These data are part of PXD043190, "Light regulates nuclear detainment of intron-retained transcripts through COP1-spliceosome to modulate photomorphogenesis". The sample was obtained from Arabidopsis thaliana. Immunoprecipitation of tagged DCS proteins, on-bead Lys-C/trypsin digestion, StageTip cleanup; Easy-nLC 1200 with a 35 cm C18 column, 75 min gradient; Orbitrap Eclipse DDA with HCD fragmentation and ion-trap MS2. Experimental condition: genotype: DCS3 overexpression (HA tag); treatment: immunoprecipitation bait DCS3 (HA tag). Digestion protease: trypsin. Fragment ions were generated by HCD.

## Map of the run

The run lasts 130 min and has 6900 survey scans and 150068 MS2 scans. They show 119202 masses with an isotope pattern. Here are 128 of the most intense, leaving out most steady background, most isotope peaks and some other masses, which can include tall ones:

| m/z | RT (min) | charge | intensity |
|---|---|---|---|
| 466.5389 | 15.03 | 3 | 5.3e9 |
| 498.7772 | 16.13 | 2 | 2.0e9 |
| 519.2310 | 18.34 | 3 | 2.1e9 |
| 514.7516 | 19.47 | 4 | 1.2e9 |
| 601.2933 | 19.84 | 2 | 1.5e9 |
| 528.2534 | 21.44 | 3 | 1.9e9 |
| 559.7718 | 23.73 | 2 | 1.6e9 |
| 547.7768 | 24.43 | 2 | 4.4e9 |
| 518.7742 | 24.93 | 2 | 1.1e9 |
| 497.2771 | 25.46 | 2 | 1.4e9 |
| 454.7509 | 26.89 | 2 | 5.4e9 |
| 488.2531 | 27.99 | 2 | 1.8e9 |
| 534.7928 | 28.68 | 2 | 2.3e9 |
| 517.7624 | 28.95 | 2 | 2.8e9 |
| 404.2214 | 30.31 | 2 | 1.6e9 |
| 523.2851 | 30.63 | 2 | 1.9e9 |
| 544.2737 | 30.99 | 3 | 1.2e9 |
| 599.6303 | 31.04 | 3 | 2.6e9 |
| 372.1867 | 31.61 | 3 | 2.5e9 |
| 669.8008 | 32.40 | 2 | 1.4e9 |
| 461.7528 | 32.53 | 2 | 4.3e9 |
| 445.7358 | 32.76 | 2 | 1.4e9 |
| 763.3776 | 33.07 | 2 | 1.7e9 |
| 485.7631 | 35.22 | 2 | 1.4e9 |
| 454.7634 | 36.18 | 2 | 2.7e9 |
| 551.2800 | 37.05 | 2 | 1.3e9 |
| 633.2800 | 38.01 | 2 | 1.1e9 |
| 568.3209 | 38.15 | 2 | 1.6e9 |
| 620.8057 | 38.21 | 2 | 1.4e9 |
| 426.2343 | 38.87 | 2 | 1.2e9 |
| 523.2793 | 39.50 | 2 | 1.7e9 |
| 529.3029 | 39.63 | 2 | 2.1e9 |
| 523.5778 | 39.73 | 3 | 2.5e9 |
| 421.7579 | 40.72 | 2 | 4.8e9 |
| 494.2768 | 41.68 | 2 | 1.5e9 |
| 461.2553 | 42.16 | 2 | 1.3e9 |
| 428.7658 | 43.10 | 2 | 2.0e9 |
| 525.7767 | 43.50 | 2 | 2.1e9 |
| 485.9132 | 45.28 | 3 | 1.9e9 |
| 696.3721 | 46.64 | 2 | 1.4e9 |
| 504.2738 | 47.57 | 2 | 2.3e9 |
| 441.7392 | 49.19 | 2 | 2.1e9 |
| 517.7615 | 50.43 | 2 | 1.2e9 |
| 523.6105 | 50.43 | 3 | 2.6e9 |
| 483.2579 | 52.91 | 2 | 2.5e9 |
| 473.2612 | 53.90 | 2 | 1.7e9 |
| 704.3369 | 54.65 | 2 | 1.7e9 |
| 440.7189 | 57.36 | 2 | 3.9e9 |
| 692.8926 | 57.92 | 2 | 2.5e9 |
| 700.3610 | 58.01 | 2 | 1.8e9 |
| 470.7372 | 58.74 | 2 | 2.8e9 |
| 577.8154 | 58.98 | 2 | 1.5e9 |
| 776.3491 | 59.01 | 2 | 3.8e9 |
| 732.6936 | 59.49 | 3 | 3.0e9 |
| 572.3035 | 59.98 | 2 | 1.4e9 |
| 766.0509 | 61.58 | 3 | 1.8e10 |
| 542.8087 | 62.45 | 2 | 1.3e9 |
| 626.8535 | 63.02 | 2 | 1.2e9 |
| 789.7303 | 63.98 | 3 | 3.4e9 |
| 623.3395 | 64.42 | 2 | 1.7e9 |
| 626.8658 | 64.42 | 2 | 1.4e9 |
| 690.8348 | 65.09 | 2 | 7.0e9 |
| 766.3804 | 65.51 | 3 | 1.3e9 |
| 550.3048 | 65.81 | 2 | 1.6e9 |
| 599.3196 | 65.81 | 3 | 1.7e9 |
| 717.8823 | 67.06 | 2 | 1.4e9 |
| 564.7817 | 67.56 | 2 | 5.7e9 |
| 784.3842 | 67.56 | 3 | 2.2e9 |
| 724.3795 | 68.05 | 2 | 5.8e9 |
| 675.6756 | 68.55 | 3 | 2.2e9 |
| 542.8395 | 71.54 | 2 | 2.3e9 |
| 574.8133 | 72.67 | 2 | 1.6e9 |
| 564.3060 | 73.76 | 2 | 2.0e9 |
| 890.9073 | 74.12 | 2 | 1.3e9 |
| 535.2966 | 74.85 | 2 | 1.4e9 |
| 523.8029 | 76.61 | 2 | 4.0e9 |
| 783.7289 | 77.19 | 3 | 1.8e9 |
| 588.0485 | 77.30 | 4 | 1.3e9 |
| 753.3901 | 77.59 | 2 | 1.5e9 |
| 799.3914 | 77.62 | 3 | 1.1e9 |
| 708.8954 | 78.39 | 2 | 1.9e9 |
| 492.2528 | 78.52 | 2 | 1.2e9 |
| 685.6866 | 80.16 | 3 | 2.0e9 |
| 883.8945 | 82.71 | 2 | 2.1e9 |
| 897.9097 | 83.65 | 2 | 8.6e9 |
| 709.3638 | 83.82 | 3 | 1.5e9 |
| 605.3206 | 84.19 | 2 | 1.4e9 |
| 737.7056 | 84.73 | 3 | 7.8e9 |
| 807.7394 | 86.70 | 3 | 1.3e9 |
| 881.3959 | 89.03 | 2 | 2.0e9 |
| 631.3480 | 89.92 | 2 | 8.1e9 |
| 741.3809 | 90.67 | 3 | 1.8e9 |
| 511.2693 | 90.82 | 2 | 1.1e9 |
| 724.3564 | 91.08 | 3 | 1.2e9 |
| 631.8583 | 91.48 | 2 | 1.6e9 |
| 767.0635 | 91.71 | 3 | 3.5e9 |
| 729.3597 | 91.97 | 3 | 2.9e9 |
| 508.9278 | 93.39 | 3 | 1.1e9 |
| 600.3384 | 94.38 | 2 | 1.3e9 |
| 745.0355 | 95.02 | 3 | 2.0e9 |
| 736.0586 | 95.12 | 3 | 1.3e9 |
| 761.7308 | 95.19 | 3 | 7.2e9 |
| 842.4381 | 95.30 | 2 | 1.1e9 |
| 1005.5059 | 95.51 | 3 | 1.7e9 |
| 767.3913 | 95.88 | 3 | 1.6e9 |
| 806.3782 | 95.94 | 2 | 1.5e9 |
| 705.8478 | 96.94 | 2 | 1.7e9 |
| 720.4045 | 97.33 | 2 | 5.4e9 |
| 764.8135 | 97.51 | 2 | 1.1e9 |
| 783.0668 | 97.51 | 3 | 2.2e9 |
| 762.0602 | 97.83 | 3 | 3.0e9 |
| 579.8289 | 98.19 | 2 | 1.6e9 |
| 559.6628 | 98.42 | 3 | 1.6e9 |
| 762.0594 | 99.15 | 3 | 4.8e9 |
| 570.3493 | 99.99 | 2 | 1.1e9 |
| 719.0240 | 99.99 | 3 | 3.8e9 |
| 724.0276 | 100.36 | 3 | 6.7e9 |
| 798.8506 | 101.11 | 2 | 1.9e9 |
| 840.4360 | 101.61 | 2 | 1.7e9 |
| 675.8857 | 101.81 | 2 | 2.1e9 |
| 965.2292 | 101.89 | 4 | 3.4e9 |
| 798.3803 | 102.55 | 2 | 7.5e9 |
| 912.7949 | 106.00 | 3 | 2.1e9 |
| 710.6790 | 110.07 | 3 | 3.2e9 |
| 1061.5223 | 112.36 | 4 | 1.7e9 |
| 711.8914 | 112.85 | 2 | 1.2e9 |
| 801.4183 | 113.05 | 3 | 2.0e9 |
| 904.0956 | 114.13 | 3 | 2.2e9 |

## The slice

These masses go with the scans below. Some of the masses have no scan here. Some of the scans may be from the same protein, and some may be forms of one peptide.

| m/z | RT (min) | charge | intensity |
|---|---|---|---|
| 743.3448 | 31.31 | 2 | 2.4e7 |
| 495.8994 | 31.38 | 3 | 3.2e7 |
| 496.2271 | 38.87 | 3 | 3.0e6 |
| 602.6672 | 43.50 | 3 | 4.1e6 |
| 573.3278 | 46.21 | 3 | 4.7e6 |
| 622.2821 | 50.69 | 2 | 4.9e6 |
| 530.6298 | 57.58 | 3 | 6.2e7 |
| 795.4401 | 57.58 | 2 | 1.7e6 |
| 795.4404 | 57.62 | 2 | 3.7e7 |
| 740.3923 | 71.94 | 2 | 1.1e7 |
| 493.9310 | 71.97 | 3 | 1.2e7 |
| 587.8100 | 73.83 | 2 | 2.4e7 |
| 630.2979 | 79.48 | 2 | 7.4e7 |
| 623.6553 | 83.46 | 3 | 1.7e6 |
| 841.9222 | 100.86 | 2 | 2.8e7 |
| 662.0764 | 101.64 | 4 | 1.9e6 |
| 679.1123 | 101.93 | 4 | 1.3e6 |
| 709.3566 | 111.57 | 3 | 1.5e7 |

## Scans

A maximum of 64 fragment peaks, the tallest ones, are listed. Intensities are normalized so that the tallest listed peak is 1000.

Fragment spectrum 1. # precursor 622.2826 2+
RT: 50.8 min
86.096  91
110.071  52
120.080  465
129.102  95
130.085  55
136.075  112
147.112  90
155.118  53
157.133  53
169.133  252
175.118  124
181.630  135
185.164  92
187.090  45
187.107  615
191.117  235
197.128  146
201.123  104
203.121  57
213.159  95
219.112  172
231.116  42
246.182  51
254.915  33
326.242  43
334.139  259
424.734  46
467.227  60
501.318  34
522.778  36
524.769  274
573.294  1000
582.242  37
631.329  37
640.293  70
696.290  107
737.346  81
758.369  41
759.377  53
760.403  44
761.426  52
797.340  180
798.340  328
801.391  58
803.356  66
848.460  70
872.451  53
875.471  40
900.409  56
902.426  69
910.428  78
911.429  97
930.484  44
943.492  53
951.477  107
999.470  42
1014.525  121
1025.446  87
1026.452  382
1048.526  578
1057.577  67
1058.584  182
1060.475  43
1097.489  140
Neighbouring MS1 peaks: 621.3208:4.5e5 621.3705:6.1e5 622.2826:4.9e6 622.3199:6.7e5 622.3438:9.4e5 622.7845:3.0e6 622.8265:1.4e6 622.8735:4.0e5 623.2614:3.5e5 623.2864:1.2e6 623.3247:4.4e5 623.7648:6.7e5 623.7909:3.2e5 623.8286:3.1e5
Best hit: FADLTNDEYR, secure
Source protein: Cysteine proteinase RD21A (RD21A, P43297)
Labelled peaks: [(86.096, "immonium L/I"), (120.080, "immonium F"), (136.075, "immonium Y"), (175.118, "y1"), (191.117, "a2"), (219.112, "b2"), (334.139, "b3"), (467.227, "y3"), (582.242, "y4"), (696.290, "y5"), (797.340, "y6"), (910.428, "y7"), (1025.446, "y8")]

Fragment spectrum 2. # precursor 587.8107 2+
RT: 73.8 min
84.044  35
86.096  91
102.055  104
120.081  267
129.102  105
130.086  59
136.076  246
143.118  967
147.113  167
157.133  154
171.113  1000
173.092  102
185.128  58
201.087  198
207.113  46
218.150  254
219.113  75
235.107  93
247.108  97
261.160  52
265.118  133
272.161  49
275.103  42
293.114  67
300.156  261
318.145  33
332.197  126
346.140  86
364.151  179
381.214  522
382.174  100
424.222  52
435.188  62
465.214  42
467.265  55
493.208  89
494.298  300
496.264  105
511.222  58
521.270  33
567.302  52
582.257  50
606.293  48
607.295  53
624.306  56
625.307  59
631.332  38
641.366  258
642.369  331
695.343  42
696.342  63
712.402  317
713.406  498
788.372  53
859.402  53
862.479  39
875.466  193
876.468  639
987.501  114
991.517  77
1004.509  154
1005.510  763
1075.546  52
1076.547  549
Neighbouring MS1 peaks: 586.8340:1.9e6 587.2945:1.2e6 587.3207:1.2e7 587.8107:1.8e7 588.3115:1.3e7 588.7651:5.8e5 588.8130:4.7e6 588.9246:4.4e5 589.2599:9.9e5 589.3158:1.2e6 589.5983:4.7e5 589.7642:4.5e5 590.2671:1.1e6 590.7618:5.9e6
Best hit: VAEYAFLYAK, secure
Source protein: adenosine kinase (AT9943_LOCUS18202, A0A7G2F5E9) (or a close relative)
Labelled peaks: [(84.044, "immonium E-H2O"), (86.096, "immonium L/I"), (102.055, "immonium E"), (120.081, "immonium F"), (129.102, "y1-H2O"), (130.086, "y1-NH3"), (136.076, "immonium Y"), (143.118, "a2"), (147.113, "y1"), (171.113, "b2"), (173.092, "internal-AE-CO"), (201.087, "internal-AE"), (207.113, "internal-YA-CO"), (218.150, "y2"), (219.113, "internal-AF"), (235.107, "internal-YA"), (261.160, "internal-FL"), (265.118, "internal-EY-CO"), (272.161, "a3"), (275.103, "internal-EY-H2O"), (293.114, "internal-EY"), (300.156, "b3"), (332.197, "internal-AFL"), (346.140, "internal-AEY-H2O"), (364.151, "internal-AEY"), (381.214, "y3"), (382.174, "internal-YAF"), (424.222, "internal-FLY"), (435.188, "internal-AEYA"), (494.298, "y4"), (511.222, "internal-EYAF"), (641.366, "y5"), (712.402, "y6"), (875.466, "y7"), (1004.509, "y8"), (1075.546, "y9")]

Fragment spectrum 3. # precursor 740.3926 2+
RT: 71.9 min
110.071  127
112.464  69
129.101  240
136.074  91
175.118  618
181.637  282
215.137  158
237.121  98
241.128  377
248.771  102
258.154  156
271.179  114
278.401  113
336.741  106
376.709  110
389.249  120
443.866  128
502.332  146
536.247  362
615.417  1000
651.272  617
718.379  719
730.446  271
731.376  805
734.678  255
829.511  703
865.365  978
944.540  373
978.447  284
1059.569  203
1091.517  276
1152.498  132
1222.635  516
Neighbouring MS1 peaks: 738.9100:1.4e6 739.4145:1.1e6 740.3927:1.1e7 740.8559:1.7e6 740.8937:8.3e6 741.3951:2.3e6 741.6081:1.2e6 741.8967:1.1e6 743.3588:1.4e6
Best hit: TRYDDVDLITIR, secure
Source protein: adenosine kinase (AT9943_LOCUS18202, A0A7G2F5E9) (or a close relative)
Labelled peaks: [(136.074, "immonium Y"), (175.118, "y1"), (215.137, "internal-IT"), (241.128, "b2-NH3"), (258.154, "b2"), (271.179, "y2-NH3"), (389.249, "y3"), (502.332, "y4"), (536.247, "b4"), (615.417, "y5"), (651.272, "b5"), (730.446, "y6"), (731.376, "precursor-H2O²⁺"), (829.511, "y7"), (865.365, "b7"), (944.540, "y8"), (978.447, "b8"), (1059.569, "y9"), (1091.517, "b9"), (1222.635, "y10")]

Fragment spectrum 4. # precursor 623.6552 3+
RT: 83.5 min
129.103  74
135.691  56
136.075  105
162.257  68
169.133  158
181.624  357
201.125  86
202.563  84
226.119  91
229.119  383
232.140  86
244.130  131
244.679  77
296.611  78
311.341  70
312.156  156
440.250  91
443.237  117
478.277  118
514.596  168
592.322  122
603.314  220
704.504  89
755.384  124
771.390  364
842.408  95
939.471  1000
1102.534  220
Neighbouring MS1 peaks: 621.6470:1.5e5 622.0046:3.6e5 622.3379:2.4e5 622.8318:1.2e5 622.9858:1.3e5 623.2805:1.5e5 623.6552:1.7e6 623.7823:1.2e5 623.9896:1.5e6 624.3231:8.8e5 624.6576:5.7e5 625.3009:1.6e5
Best hit: LDVPVDKYPSYNFVGR, secure
Source protein: KH domain-containing protein At1g09660/At1g09670 (At1g09660/At1g09670, Q8GWR3)
Labelled peaks: [(136.075, "immonium Y"), (201.125, "a2"), (229.119, "b2"), (232.140, "y2"), (244.130, "internal-DK"), (312.156, "internal-DVP"), (440.250, "internal-PVDK"), (478.277, "y4"), (514.596, "y13³⁺"), (592.322, "y5"), (603.314, "internal-PVDKY"), (755.384, "y6"), (771.390, "y13²⁺"), (842.408, "y7"), (939.471, "y8"), (1102.534, "y9")]

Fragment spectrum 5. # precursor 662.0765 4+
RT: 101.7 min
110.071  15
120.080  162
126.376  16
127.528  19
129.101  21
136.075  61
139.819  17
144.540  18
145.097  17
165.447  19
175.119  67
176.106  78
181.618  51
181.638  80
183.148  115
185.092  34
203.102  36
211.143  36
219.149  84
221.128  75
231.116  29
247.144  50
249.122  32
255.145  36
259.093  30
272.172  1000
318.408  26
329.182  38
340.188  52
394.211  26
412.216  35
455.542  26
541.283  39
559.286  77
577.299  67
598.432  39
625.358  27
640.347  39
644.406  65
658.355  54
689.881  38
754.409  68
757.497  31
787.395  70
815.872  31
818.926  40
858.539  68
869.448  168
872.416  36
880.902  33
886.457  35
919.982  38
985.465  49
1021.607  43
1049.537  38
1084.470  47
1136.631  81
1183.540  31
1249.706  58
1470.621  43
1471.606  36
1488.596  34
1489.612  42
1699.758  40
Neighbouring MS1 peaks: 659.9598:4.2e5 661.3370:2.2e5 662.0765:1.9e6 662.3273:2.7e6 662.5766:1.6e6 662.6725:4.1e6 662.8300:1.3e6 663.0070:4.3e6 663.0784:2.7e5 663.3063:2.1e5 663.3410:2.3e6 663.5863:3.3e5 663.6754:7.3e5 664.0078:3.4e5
Best hit: VFTTAGVPIEWEEHYVGTEIDPR, probable
Source protein: adenosine kinase (AT9943_LOCUS18202, A0A7G2F5E9)
Labelled peaks: [(110.071, "immonium H"), (120.080, "immonium F"), (136.075, "immonium Y"), (175.119, "y1"), (183.148, "internal-PI-CO"), (185.092, "internal-TT-H2O"), (203.102, "internal-TT"), (211.143, "internal-PI"), (219.149, "a2"), (221.128, "internal-FT-CO"), (247.144, "b2"), (249.122, "internal-FT"), (255.145, "y2-NH3"), (259.093, "internal-EE"), (272.172, "y2"), (329.182, "internal-TAGV"), (340.188, "internal-PIE"), (559.286, "b6-H2O"), (577.299, "b6"), (658.355, "b7-H2O"), (787.395, "y7"), (815.872, "y13²⁺"), (869.448, "y8-NH3"), (886.457, "y8"), (985.465, "y16²⁺"), (1049.537, "y9")]

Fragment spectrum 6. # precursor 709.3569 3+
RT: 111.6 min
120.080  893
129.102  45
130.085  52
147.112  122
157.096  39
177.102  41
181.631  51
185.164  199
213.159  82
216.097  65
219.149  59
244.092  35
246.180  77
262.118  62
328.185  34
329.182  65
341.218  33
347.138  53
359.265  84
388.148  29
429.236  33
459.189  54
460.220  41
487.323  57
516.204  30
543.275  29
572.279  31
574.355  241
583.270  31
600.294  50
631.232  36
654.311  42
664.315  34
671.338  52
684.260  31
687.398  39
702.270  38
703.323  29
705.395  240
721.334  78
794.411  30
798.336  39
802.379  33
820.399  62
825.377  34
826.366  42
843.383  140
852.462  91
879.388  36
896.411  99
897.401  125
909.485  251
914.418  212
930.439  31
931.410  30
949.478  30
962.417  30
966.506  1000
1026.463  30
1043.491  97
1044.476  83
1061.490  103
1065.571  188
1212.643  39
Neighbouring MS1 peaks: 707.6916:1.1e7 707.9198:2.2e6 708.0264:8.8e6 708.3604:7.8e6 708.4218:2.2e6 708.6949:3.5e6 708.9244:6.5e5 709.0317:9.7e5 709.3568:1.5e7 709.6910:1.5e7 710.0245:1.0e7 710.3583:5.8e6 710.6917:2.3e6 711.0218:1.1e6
Best hit: LVDTNGAGDAFVGGFMSQLVK, secure
Source protein: adenosine kinase (AT9943_LOCUS18202, A0A7G2F5E9)
Labelled peaks: [(120.080, "immonium F"), (129.102, "y1-H2O"), (130.085, "y1-NH3"), (147.112, "y1"), (157.096, "internal-VG"), (185.164, "a2"), (213.159, "b2"), (216.097, "internal-TN"), (244.092, "internal-AGD"), (246.180, "y2"), (262.118, "internal-GGF"), (328.185, "b3"), (329.182, "internal-SQL"), (341.218, "internal-QLV"), (347.138, "internal-MSQ"), (359.265, "y3"), (388.148, "internal-DTNG"), (429.236, "b4"), (460.220, "internal-MSQL"), (487.323, "y4"), (543.275, "b5"), (574.355, "y5"), (583.270, "b6-NH3"), (600.294, "b6"), (654.311, "b7-NH3"), (671.338, "b7"), (705.395, "y6"), (825.377, "b9-H2O"), (843.383, "b9"), (852.462, "y7"), (896.411, "b10-H2O"), (897.401, "b10-NH3"), (909.485, "y8"), (914.418, "b10"), (949.478, "y9-NH3"), (966.506, "y9"), (1061.490, "b11"), (1065.571, "y10"), (1212.643, "y11")]

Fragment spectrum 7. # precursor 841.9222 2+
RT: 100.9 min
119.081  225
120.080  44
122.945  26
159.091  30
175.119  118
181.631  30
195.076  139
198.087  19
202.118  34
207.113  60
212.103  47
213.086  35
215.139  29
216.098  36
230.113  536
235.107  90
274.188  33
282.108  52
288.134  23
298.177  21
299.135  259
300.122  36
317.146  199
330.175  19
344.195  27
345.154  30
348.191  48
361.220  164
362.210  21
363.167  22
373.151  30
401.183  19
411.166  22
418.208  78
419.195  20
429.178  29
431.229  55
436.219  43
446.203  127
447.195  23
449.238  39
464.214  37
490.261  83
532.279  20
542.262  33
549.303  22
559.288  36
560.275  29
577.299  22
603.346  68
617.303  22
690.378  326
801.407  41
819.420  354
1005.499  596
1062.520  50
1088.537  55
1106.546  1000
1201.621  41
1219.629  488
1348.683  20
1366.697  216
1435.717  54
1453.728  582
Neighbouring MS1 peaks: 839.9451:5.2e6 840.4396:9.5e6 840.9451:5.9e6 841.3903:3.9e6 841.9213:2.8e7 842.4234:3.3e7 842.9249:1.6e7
Best hit: TQSFLTWESLESVR, secure
Source protein: adenosine kinase (AT9943_LOCUS18202, A0A7G2F5E9)
Labelled peaks: [(120.080, "immonium F"), (159.091, "immonium W"), (175.119, "y1"), (198.087, "internal-QS-H2O"), (202.118, "a2"), (207.113, "internal-SF-CO"), (212.103, "b2-H2O"), (213.086, "b2-NH3"), (215.139, "internal-LT"), (216.098, "internal-QS"), (230.113, "b2"), (235.107, "internal-SF"), (274.188, "y2"), (288.134, "internal-TW"), (299.135, "b3-H2O"), (300.122, "b3-NH3"), (317.146, "b3"), (344.195, "y3-NH3"), (345.154, "internal-QSF-H2O"), (348.191, "internal-SFL"), (361.220, "y3"), (362.210, "internal-FLT"), (363.167, "internal-QSF"), (436.219, "a4"), (446.203, "b4-H2O"), (449.238, "internal-SFLT"), (464.214, "b4"), (490.261, "y4"), (549.303, "a5"), (559.288, "b5-H2O"), (560.275, "b5-NH3"), (577.299, "b5"), (603.346, "y5"), (690.378, "y6"), (801.407, "y7-H2O"), (819.420, "y7"), (1005.499, "y8"), (1088.537, "y9-H2O"), (1106.546, "y9"), (1201.621, "y10-H2O"), (1219.629, "y10"), (1348.683, "y11-H2O"), (1366.697, "y11"), (1435.717, "y12-H2O"), (1453.728, "y12")]

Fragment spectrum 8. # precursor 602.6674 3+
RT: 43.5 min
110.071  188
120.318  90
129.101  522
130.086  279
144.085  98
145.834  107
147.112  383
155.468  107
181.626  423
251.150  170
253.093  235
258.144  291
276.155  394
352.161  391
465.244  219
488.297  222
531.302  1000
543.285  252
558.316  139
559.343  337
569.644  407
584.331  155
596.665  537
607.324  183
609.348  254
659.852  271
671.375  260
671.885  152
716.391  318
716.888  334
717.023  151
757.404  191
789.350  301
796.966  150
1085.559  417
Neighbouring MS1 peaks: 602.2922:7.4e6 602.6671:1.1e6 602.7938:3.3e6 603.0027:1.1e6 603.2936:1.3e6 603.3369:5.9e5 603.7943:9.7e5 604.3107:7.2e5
Best hit: VDHLKKPENWALVEK, secure
Source protein: adenosine kinase (AT9943_LOCUS18202, A0A7G2F5E9)
Labelled peaks: [(110.071, "immonium H"), (129.101, "y1-H2O"), (130.086, "y1-NH3"), (147.112, "y1"), (251.150, "internal-HL"), (253.093, "internal-DH"), (258.144, "y2-H2O"), (276.155, "y2"), (352.161, "b3"), (465.244, "b4"), (531.302, "y13³⁺"), (543.285, "y9²⁺"), (559.343, "y5"), (569.644, "y14³⁺"), (596.665, "precursor-H2O³⁺"), (607.324, "y10²⁺"), (659.852, "b11²⁺"), (671.375, "y11²⁺"), (716.391, "b12²⁺"), (716.888, "b12²⁺ isotope"), (757.404, "b13-NH3²⁺"), (1085.559, "y9")]

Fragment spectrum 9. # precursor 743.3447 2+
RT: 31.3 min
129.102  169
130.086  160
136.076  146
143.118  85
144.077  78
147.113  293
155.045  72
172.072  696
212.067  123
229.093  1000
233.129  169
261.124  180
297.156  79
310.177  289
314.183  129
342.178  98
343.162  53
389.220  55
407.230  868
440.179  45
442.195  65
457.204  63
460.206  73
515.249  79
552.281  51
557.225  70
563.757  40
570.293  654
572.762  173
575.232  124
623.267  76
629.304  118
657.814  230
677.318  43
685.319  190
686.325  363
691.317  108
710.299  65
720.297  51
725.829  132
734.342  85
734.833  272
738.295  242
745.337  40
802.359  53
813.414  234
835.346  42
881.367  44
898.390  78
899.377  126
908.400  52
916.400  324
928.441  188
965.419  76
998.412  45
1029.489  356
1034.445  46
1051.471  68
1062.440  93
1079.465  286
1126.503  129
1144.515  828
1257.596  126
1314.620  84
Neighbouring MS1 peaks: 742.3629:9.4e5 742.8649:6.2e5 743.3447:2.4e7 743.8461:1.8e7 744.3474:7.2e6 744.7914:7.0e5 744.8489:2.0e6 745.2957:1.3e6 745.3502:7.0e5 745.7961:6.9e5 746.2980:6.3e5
Best hit: NGGIDTDKDYPYK, secure
Source protein: Cysteine proteinase RD21A (RD21A, P43297)
Labelled peaks: [(129.102, "y1-H2O"), (130.086, "y1-NH3"), (136.076, "immonium Y"), (144.077, "a2"), (147.113, "y1"), (155.045, "b2-NH3"), (172.072, "b2"), (212.067, "b3-NH3"), (229.093, "b3"), (233.129, "internal-YP-CO"), (261.124, "internal-YP"), (310.177, "y2"), (314.183, "a4"), (342.178, "b4"), (343.162, "internal-GGID"), (389.220, "y3-H2O"), (407.230, "y3"), (440.179, "b5-NH3"), (457.204, "b5"), (460.206, "internal-DTDK"), (515.249, "y8²⁺"), (552.281, "y4-H2O"), (563.757, "y9-H2O²⁺"), (570.293, "y4"), (572.762, "y9²⁺"), (629.304, "y10²⁺"), (657.814, "y11²⁺"), (677.318, "y12-H2O²⁺"), (685.319, "y5"), (686.325, "y12²⁺"), (734.342, "precursor-H2O²⁺"), (734.833, "precursor-NH3²⁺"), (813.414, "y6"), (898.390, "b9-H2O"), (899.377, "b9-NH3"), (916.400, "b9"), (928.441, "y7"), (1029.489, "y8"), (1051.471, "a10"), (1062.440, "b10-NH3"), (1079.465, "b10"), (1126.503, "y9-H2O"), (1144.515, "y9"), (1257.596, "y10"), (1314.620, "y11")]

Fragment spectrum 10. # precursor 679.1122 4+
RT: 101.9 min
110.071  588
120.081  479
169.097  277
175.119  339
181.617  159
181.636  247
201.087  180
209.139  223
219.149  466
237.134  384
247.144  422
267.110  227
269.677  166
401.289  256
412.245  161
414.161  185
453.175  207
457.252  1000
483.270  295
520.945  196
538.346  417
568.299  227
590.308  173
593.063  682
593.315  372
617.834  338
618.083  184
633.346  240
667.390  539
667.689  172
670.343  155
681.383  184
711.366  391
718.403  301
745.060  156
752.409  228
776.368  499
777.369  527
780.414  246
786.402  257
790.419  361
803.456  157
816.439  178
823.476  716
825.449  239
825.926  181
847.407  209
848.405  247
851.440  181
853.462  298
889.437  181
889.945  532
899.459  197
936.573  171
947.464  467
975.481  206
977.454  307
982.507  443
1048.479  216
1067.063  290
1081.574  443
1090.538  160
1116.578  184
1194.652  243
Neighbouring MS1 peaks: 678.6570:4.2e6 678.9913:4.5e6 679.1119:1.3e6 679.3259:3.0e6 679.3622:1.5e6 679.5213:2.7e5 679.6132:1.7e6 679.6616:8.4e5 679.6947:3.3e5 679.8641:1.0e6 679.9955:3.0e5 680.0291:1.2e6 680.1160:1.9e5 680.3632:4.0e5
Best hit: VFVHVSTEIAAHEVEEIGVEHLLR, secure
Source protein: 26S proteasome non-ATPase regulatory subunit 7 homolog A (RPN8A, O24412)
Labelled peaks: [(110.071, "immonium H"), (120.081, "immonium F"), (175.119, "y1"), (219.149, "a2"), (247.144, "b2"), (269.677, "y4²⁺"), (401.289, "y3"), (412.245, "y7²⁺"), (483.270, "b4"), (538.346, "y4"), (667.390, "y5"), (711.366, "y19³⁺"), (752.409, "b7-H2O"), (780.414, "y13²⁺"), (823.476, "y7"), (851.440, "y15²⁺"), (889.437, "b16²⁺"), (899.459, "b8"), (936.573, "y8"), (1194.652, "y10")]

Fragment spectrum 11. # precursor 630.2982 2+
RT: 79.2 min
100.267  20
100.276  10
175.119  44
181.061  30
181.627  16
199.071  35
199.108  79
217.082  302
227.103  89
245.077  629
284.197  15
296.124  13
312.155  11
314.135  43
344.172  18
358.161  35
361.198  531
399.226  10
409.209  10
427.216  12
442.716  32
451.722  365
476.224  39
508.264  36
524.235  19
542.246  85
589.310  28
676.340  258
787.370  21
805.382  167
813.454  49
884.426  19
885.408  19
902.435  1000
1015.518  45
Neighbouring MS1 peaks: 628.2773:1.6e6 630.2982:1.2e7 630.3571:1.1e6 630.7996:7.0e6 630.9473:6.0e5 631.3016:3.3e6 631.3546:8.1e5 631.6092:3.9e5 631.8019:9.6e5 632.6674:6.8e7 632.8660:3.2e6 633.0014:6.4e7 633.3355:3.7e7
Best hit: DELPESIDWR, secure
Source protein: Cysteine proteinase RD21A (RD21A, P43297)
Labelled peaks: [(175.119, "y1"), (199.108, "internal-PE-CO"), (217.082, "a2"), (227.103, "internal-PE"), (245.077, "b2"), (296.124, "internal-PES-H2O"), (314.135, "internal-PES"), (344.172, "y2-NH3"), (358.161, "b3"), (361.198, "y2"), (427.216, "internal-LPES"), (442.716, "y7-H2O²⁺"), (451.722, "y7²⁺"), (476.224, "y3"), (508.264, "y8²⁺"), (542.246, "internal-PESID"), (589.310, "y4"), (676.340, "y5"), (787.370, "y6-H2O"), (805.382, "y6"), (884.426, "y7-H2O"), (885.408, "y7-NH3"), (902.435, "y7"), (1015.518, "y8")]

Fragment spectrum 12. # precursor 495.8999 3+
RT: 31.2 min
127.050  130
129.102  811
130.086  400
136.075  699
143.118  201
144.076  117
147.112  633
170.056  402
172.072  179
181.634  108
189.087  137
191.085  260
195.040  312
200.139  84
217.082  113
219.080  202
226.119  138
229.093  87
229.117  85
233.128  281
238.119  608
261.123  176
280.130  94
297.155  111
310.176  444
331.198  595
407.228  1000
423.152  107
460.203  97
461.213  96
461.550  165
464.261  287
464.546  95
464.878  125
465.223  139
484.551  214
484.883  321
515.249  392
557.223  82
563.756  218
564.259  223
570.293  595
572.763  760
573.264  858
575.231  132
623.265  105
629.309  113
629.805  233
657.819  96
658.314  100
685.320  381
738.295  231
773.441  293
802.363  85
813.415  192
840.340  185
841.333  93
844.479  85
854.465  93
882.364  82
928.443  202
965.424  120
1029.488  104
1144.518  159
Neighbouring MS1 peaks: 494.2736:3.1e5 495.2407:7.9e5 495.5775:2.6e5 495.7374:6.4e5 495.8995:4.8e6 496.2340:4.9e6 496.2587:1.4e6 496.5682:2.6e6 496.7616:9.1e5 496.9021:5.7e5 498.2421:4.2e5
The same neutral mass as scan 9, at another charge and at about the same time. Recurring here: that scan's y6, y7, y8, y8²⁺, y9, y9²⁺, y10²⁺ and y11²⁺.
Best hit: NGGIDTDKDYPYK, secure
Source protein: Cysteine proteinase RD21A (RD21A, P43297)
Labelled peaks: [(129.102, "y1-H2O"), (130.086, "y1-NH3"), (136.075, "immonium Y"), (144.076, "a2"), (147.112, "y1"), (172.072, "b2"), (189.087, "internal-DT-CO"), (217.082, "internal-DT"), (229.093, "b3"), (229.117, "internal-ID"), (233.128, "internal-YP-CO"), (261.123, "internal-YP"), (310.176, "y2"), (407.228, "y3"), (460.203, "internal-DTDK"), (515.249, "y8²⁺"), (563.756, "y9-H2O²⁺"), (564.259, "y9-H2O²⁺ isotope"), (570.293, "y4"), (572.763, "y9²⁺"), (573.264, "y9²⁺ isotope"), (629.309, "y10²⁺"), (657.819, "y11²⁺"), (685.320, "y5"), (813.415, "y6"), (928.443, "y7"), (1029.488, "y8"), (1144.518, "y9")]

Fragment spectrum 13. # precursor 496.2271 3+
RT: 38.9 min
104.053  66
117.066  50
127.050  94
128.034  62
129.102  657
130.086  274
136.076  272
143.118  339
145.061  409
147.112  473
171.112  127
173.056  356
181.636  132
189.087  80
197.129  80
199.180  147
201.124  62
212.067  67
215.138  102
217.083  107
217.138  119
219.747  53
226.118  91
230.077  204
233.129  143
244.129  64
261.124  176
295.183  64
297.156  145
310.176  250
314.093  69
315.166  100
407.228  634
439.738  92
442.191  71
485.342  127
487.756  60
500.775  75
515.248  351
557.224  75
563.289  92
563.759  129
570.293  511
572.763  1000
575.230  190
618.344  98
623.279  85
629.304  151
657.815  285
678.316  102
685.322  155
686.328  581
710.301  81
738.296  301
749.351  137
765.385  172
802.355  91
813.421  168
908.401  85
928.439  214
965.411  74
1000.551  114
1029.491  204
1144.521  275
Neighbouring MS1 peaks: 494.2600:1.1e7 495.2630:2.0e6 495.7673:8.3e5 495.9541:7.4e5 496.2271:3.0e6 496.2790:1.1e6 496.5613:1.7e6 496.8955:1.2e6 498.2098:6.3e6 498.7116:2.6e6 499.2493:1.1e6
Compared with scan 12, the neutral mass is about 0.98 Da heavier. The peaks in common include scan 12's y6, y7, y8, y8²⁺, y9, y9²⁺, y10²⁺ and y11²⁺. Moved by the same mass: that scan's b2 to 173.056, b3 to 230.077.
Best hit: N[+0.9840]GGIDTDKDYPYK, secure
Source protein: Cysteine proteinase RD21A (RD21A, P43297)
Labelled peaks: [(129.102, "y1-H2O"), (130.086, "y1-NH3"), (136.076, "immonium Y"), (143.118, "internal-GI-CO"), (145.061, "a2"), (147.112, "y1"), (171.112, "internal-GI"), (173.056, "b2"), (189.087, "internal-DT-CO"), (212.067, "b3-H2O"), (217.083, "internal-DT"), (230.077, "b3"), (233.129, "internal-YP-CO"), (244.129, "internal-DK"), (261.124, "internal-YP"), (310.176, "y2"), (407.228, "y3"), (515.248, "y8²⁺"), (563.759, "y9-H2O²⁺"), (570.293, "y4"), (572.763, "y9²⁺"), (629.304, "y10²⁺"), (657.815, "y11²⁺"), (685.322, "y5"), (686.328, "y12²⁺"), (802.355, "b8"), (813.421, "y6"), (928.439, "y7"), (1029.491, "y8"), (1144.521, "y9")]

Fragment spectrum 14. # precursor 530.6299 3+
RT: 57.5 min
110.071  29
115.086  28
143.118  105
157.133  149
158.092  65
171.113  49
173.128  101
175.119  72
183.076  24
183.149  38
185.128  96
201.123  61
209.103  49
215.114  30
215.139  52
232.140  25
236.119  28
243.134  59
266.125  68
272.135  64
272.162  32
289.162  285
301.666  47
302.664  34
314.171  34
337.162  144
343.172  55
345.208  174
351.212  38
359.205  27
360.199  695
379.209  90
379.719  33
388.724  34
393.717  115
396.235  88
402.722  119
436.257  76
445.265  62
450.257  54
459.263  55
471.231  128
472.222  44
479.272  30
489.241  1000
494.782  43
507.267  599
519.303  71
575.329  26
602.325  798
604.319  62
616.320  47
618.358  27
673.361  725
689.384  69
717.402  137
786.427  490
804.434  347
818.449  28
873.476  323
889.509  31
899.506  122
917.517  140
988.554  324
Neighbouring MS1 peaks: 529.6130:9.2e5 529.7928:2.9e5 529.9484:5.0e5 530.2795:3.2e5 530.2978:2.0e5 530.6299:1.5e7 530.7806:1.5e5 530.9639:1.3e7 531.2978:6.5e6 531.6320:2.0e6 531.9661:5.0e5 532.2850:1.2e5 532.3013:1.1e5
Best hit: AVAHQPISIAIEAGGR, secure
Source protein: Cysteine proteinase RD21A (RD21A, P43297)
Labelled peaks: [(110.071, "immonium H"), (143.118, "a2"), (157.133, "internal-IA-CO"), (158.092, "y1-NH3"), (171.113, "b2"), (173.128, "internal-IS-CO"), (175.119, "y1"), (185.128, "internal-IA"), (201.123, "internal-IS"), (209.103, "internal-AH"), (215.114, "y2-NH3"), (215.139, "internal-IE-CO"), (232.140, "y2"), (236.119, "y5-H2O²⁺"), (243.134, "internal-IE"), (266.125, "internal-HQ"), (272.135, "y3-NH3"), (272.162, "internal-SIA"), (289.162, "y3"), (301.666, "y6²⁺"), (302.664, "b6²⁺"), (314.171, "internal-AIE"), (337.162, "internal-AHQ"), (343.172, "y4-NH3"), (351.212, "a4"), (359.205, "b7²⁺"), (360.199, "y4"), (379.209, "b4"), (393.717, "b8-H2O²⁺"), (402.722, "b8²⁺"), (450.257, "b9-H2O²⁺"), (459.263, "b9²⁺"), (471.231, "y5-H2O"), (479.272, "a5"), (489.241, "y5"), (494.782, "b10²⁺"), (507.267, "b5"), (602.325, "y6"), (604.319, "b6"), (673.361, "y7"), (717.402, "b7"), (786.427, "b8-H2O"), (804.434, "b8"), (873.476, "y9"), (899.506, "b9-H2O"), (917.517, "b9"), (988.554, "b10")]

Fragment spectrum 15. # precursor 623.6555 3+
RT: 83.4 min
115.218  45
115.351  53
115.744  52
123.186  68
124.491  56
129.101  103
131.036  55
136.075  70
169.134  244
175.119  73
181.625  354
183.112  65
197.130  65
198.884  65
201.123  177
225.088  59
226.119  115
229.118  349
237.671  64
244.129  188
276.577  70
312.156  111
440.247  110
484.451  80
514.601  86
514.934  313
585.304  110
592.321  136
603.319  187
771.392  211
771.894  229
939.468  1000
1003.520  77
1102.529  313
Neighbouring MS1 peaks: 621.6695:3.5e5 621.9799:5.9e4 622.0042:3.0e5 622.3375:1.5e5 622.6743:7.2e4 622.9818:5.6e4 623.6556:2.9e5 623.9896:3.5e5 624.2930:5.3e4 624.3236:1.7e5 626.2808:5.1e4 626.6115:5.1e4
The same precursor as scan 4 and at about the same time. Shared peaks include scan 4's b2, y5, y8, y9 and y13²⁺.
Best hit: LDVPVDKYPSYNFVGR, probable
Source protein: KH domain-containing protein At1g09660/At1g09670 (At1g09660/At1g09670, Q8GWR3)
Labelled peaks: [(136.075, "immonium Y"), (169.134, "internal-VP-CO"), (175.119, "y1"), (197.130, "internal-VP"), (201.123, "a2"), (229.118, "b2"), (244.129, "internal-DK"), (312.156, "internal-DVP"), (440.247, "internal-PVDK"), (592.321, "y5"), (771.392, "y13²⁺"), (771.894, "y13²⁺ isotope"), (939.468, "y8"), (1102.529, "y9")]

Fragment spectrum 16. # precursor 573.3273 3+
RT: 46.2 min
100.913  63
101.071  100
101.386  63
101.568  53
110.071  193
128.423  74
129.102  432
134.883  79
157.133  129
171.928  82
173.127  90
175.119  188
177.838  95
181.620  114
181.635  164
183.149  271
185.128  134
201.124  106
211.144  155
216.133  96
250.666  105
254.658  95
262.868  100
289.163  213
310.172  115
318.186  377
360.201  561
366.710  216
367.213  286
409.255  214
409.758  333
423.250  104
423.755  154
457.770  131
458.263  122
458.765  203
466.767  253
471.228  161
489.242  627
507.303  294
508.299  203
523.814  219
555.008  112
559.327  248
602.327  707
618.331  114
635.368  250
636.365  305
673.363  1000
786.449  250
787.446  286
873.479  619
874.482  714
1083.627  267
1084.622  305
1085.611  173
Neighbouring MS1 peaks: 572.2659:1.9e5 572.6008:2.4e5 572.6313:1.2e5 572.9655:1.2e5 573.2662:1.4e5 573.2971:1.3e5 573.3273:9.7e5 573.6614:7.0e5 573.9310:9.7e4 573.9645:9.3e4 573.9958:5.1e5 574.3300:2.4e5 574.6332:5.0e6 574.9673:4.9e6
Compared with scan 14, the neutral mass is about 128.09 Da heavier. Recurring here: scan 14's y1, y3, y4, y5, y6, y7 and y9. Shifted by that mass, divided by the ion's charge: scan 14's b4 to 507.303 (b5 here), b5 to 635.368 (b6 here), b6²⁺ to 366.710 (b7²⁺ here), b7²⁺ to 423.250 (b8²⁺ here), b8²⁺ to 466.767 (b9²⁺ here).
Best hit: KAVAHQPISIAIEAGGR, secure
Source protein: Cysteine proteinase RD21A (RD21A, P43297)
Labelled peaks: [(101.071, "immonium Q"), (110.071, "immonium H"), (157.133, "internal-IA-CO"), (175.119, "y1"), (183.149, "internal-PI-CO"), (185.128, "internal-IA"), (201.124, "internal-IS"), (211.144, "internal-PI"), (289.163, "y3"), (318.186, "b6²⁺"), (360.201, "y4"), (366.710, "b7²⁺"), (423.250, "b8²⁺"), (457.770, "b9-H2O²⁺"), (458.263, "b9-NH3²⁺"), (466.767, "b9²⁺"), (471.228, "y5-H2O"), (489.242, "y5"), (507.303, "b5"), (602.327, "y6"), (618.331, "b6-NH3"), (635.368, "b6"), (673.363, "y7"), (786.449, "y8"), (873.479, "y9"), (1083.627, "y11"), (1084.622, "y11 isotope")]

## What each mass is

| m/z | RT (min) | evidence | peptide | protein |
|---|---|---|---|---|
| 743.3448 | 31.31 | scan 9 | NGGIDTDKDYPYK | RD21A |
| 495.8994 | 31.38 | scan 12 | NGGIDTDKDYPYK | RD21A |
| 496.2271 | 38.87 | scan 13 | N[+0.9840]GGIDTDKDYPYK | RD21A |
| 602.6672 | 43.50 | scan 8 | VDHLKKPENWALVEK | adenosine kinase (A0A7G2F5E9) |
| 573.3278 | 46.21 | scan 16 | KAVAHQPISIAIEAGGR | RD21A |
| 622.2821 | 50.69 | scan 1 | FADLTNDEYR | RD21A |
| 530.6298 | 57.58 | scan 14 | AVAHQPISIAIEAGGR | RD21A |
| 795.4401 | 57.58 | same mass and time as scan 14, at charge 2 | AVAHQPISIAIEAGGR | RD21A |
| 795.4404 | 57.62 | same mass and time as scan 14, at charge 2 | AVAHQPISIAIEAGGR | RD21A |
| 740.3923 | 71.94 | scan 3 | TRYDDVDLITIR | adenosine kinase (A0A7G2F5E9) (or a close relative) |
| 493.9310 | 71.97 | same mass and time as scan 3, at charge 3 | TRYDDVDLITIR | adenosine kinase (A0A7G2F5E9) (or a close relative) |
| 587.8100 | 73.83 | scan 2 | VAEYAFLYAK | adenosine kinase (A0A7G2F5E9) (or a close relative) |
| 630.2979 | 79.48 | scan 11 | DELPESIDWR | RD21A |
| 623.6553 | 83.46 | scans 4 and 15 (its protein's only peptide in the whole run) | LDVPVDKYPSYNFVGR | At1g09660/At1g09670 (rests on one peptide) |
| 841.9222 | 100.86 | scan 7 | TQSFLTWESLESVR | adenosine kinase (A0A7G2F5E9) |
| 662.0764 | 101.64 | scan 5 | VFTTAGVPIEWEEHYVGTEIDPR | adenosine kinase (A0A7G2F5E9) |
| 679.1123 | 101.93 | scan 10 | VFVHVSTEIAAHEVEEIGVEHLLR | RPN8A |
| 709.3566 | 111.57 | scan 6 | LVDTNGAGDAFVGGFMSQLVK | adenosine kinase (A0A7G2F5E9) |

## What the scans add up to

- Scans 1, 9, 11, 12, 13, 14 and 16: 5 peptides of Cysteine proteinase RD21A (RD21A, P43297). These scans cover residues 100-109, 135-144, 215-227 and 261-277 of its 462 residues.
- Scans 2, 3, 5, 6, 7 and 8: 6 peptides of adenosine kinase (AT9943_LOCUS18202, A0A7G2F5E9). These scans cover residues 65-101, 147-158, 191-200, 507-521 and 647-667 of its 700 residues. 2 of the peptides could also come from a close relative.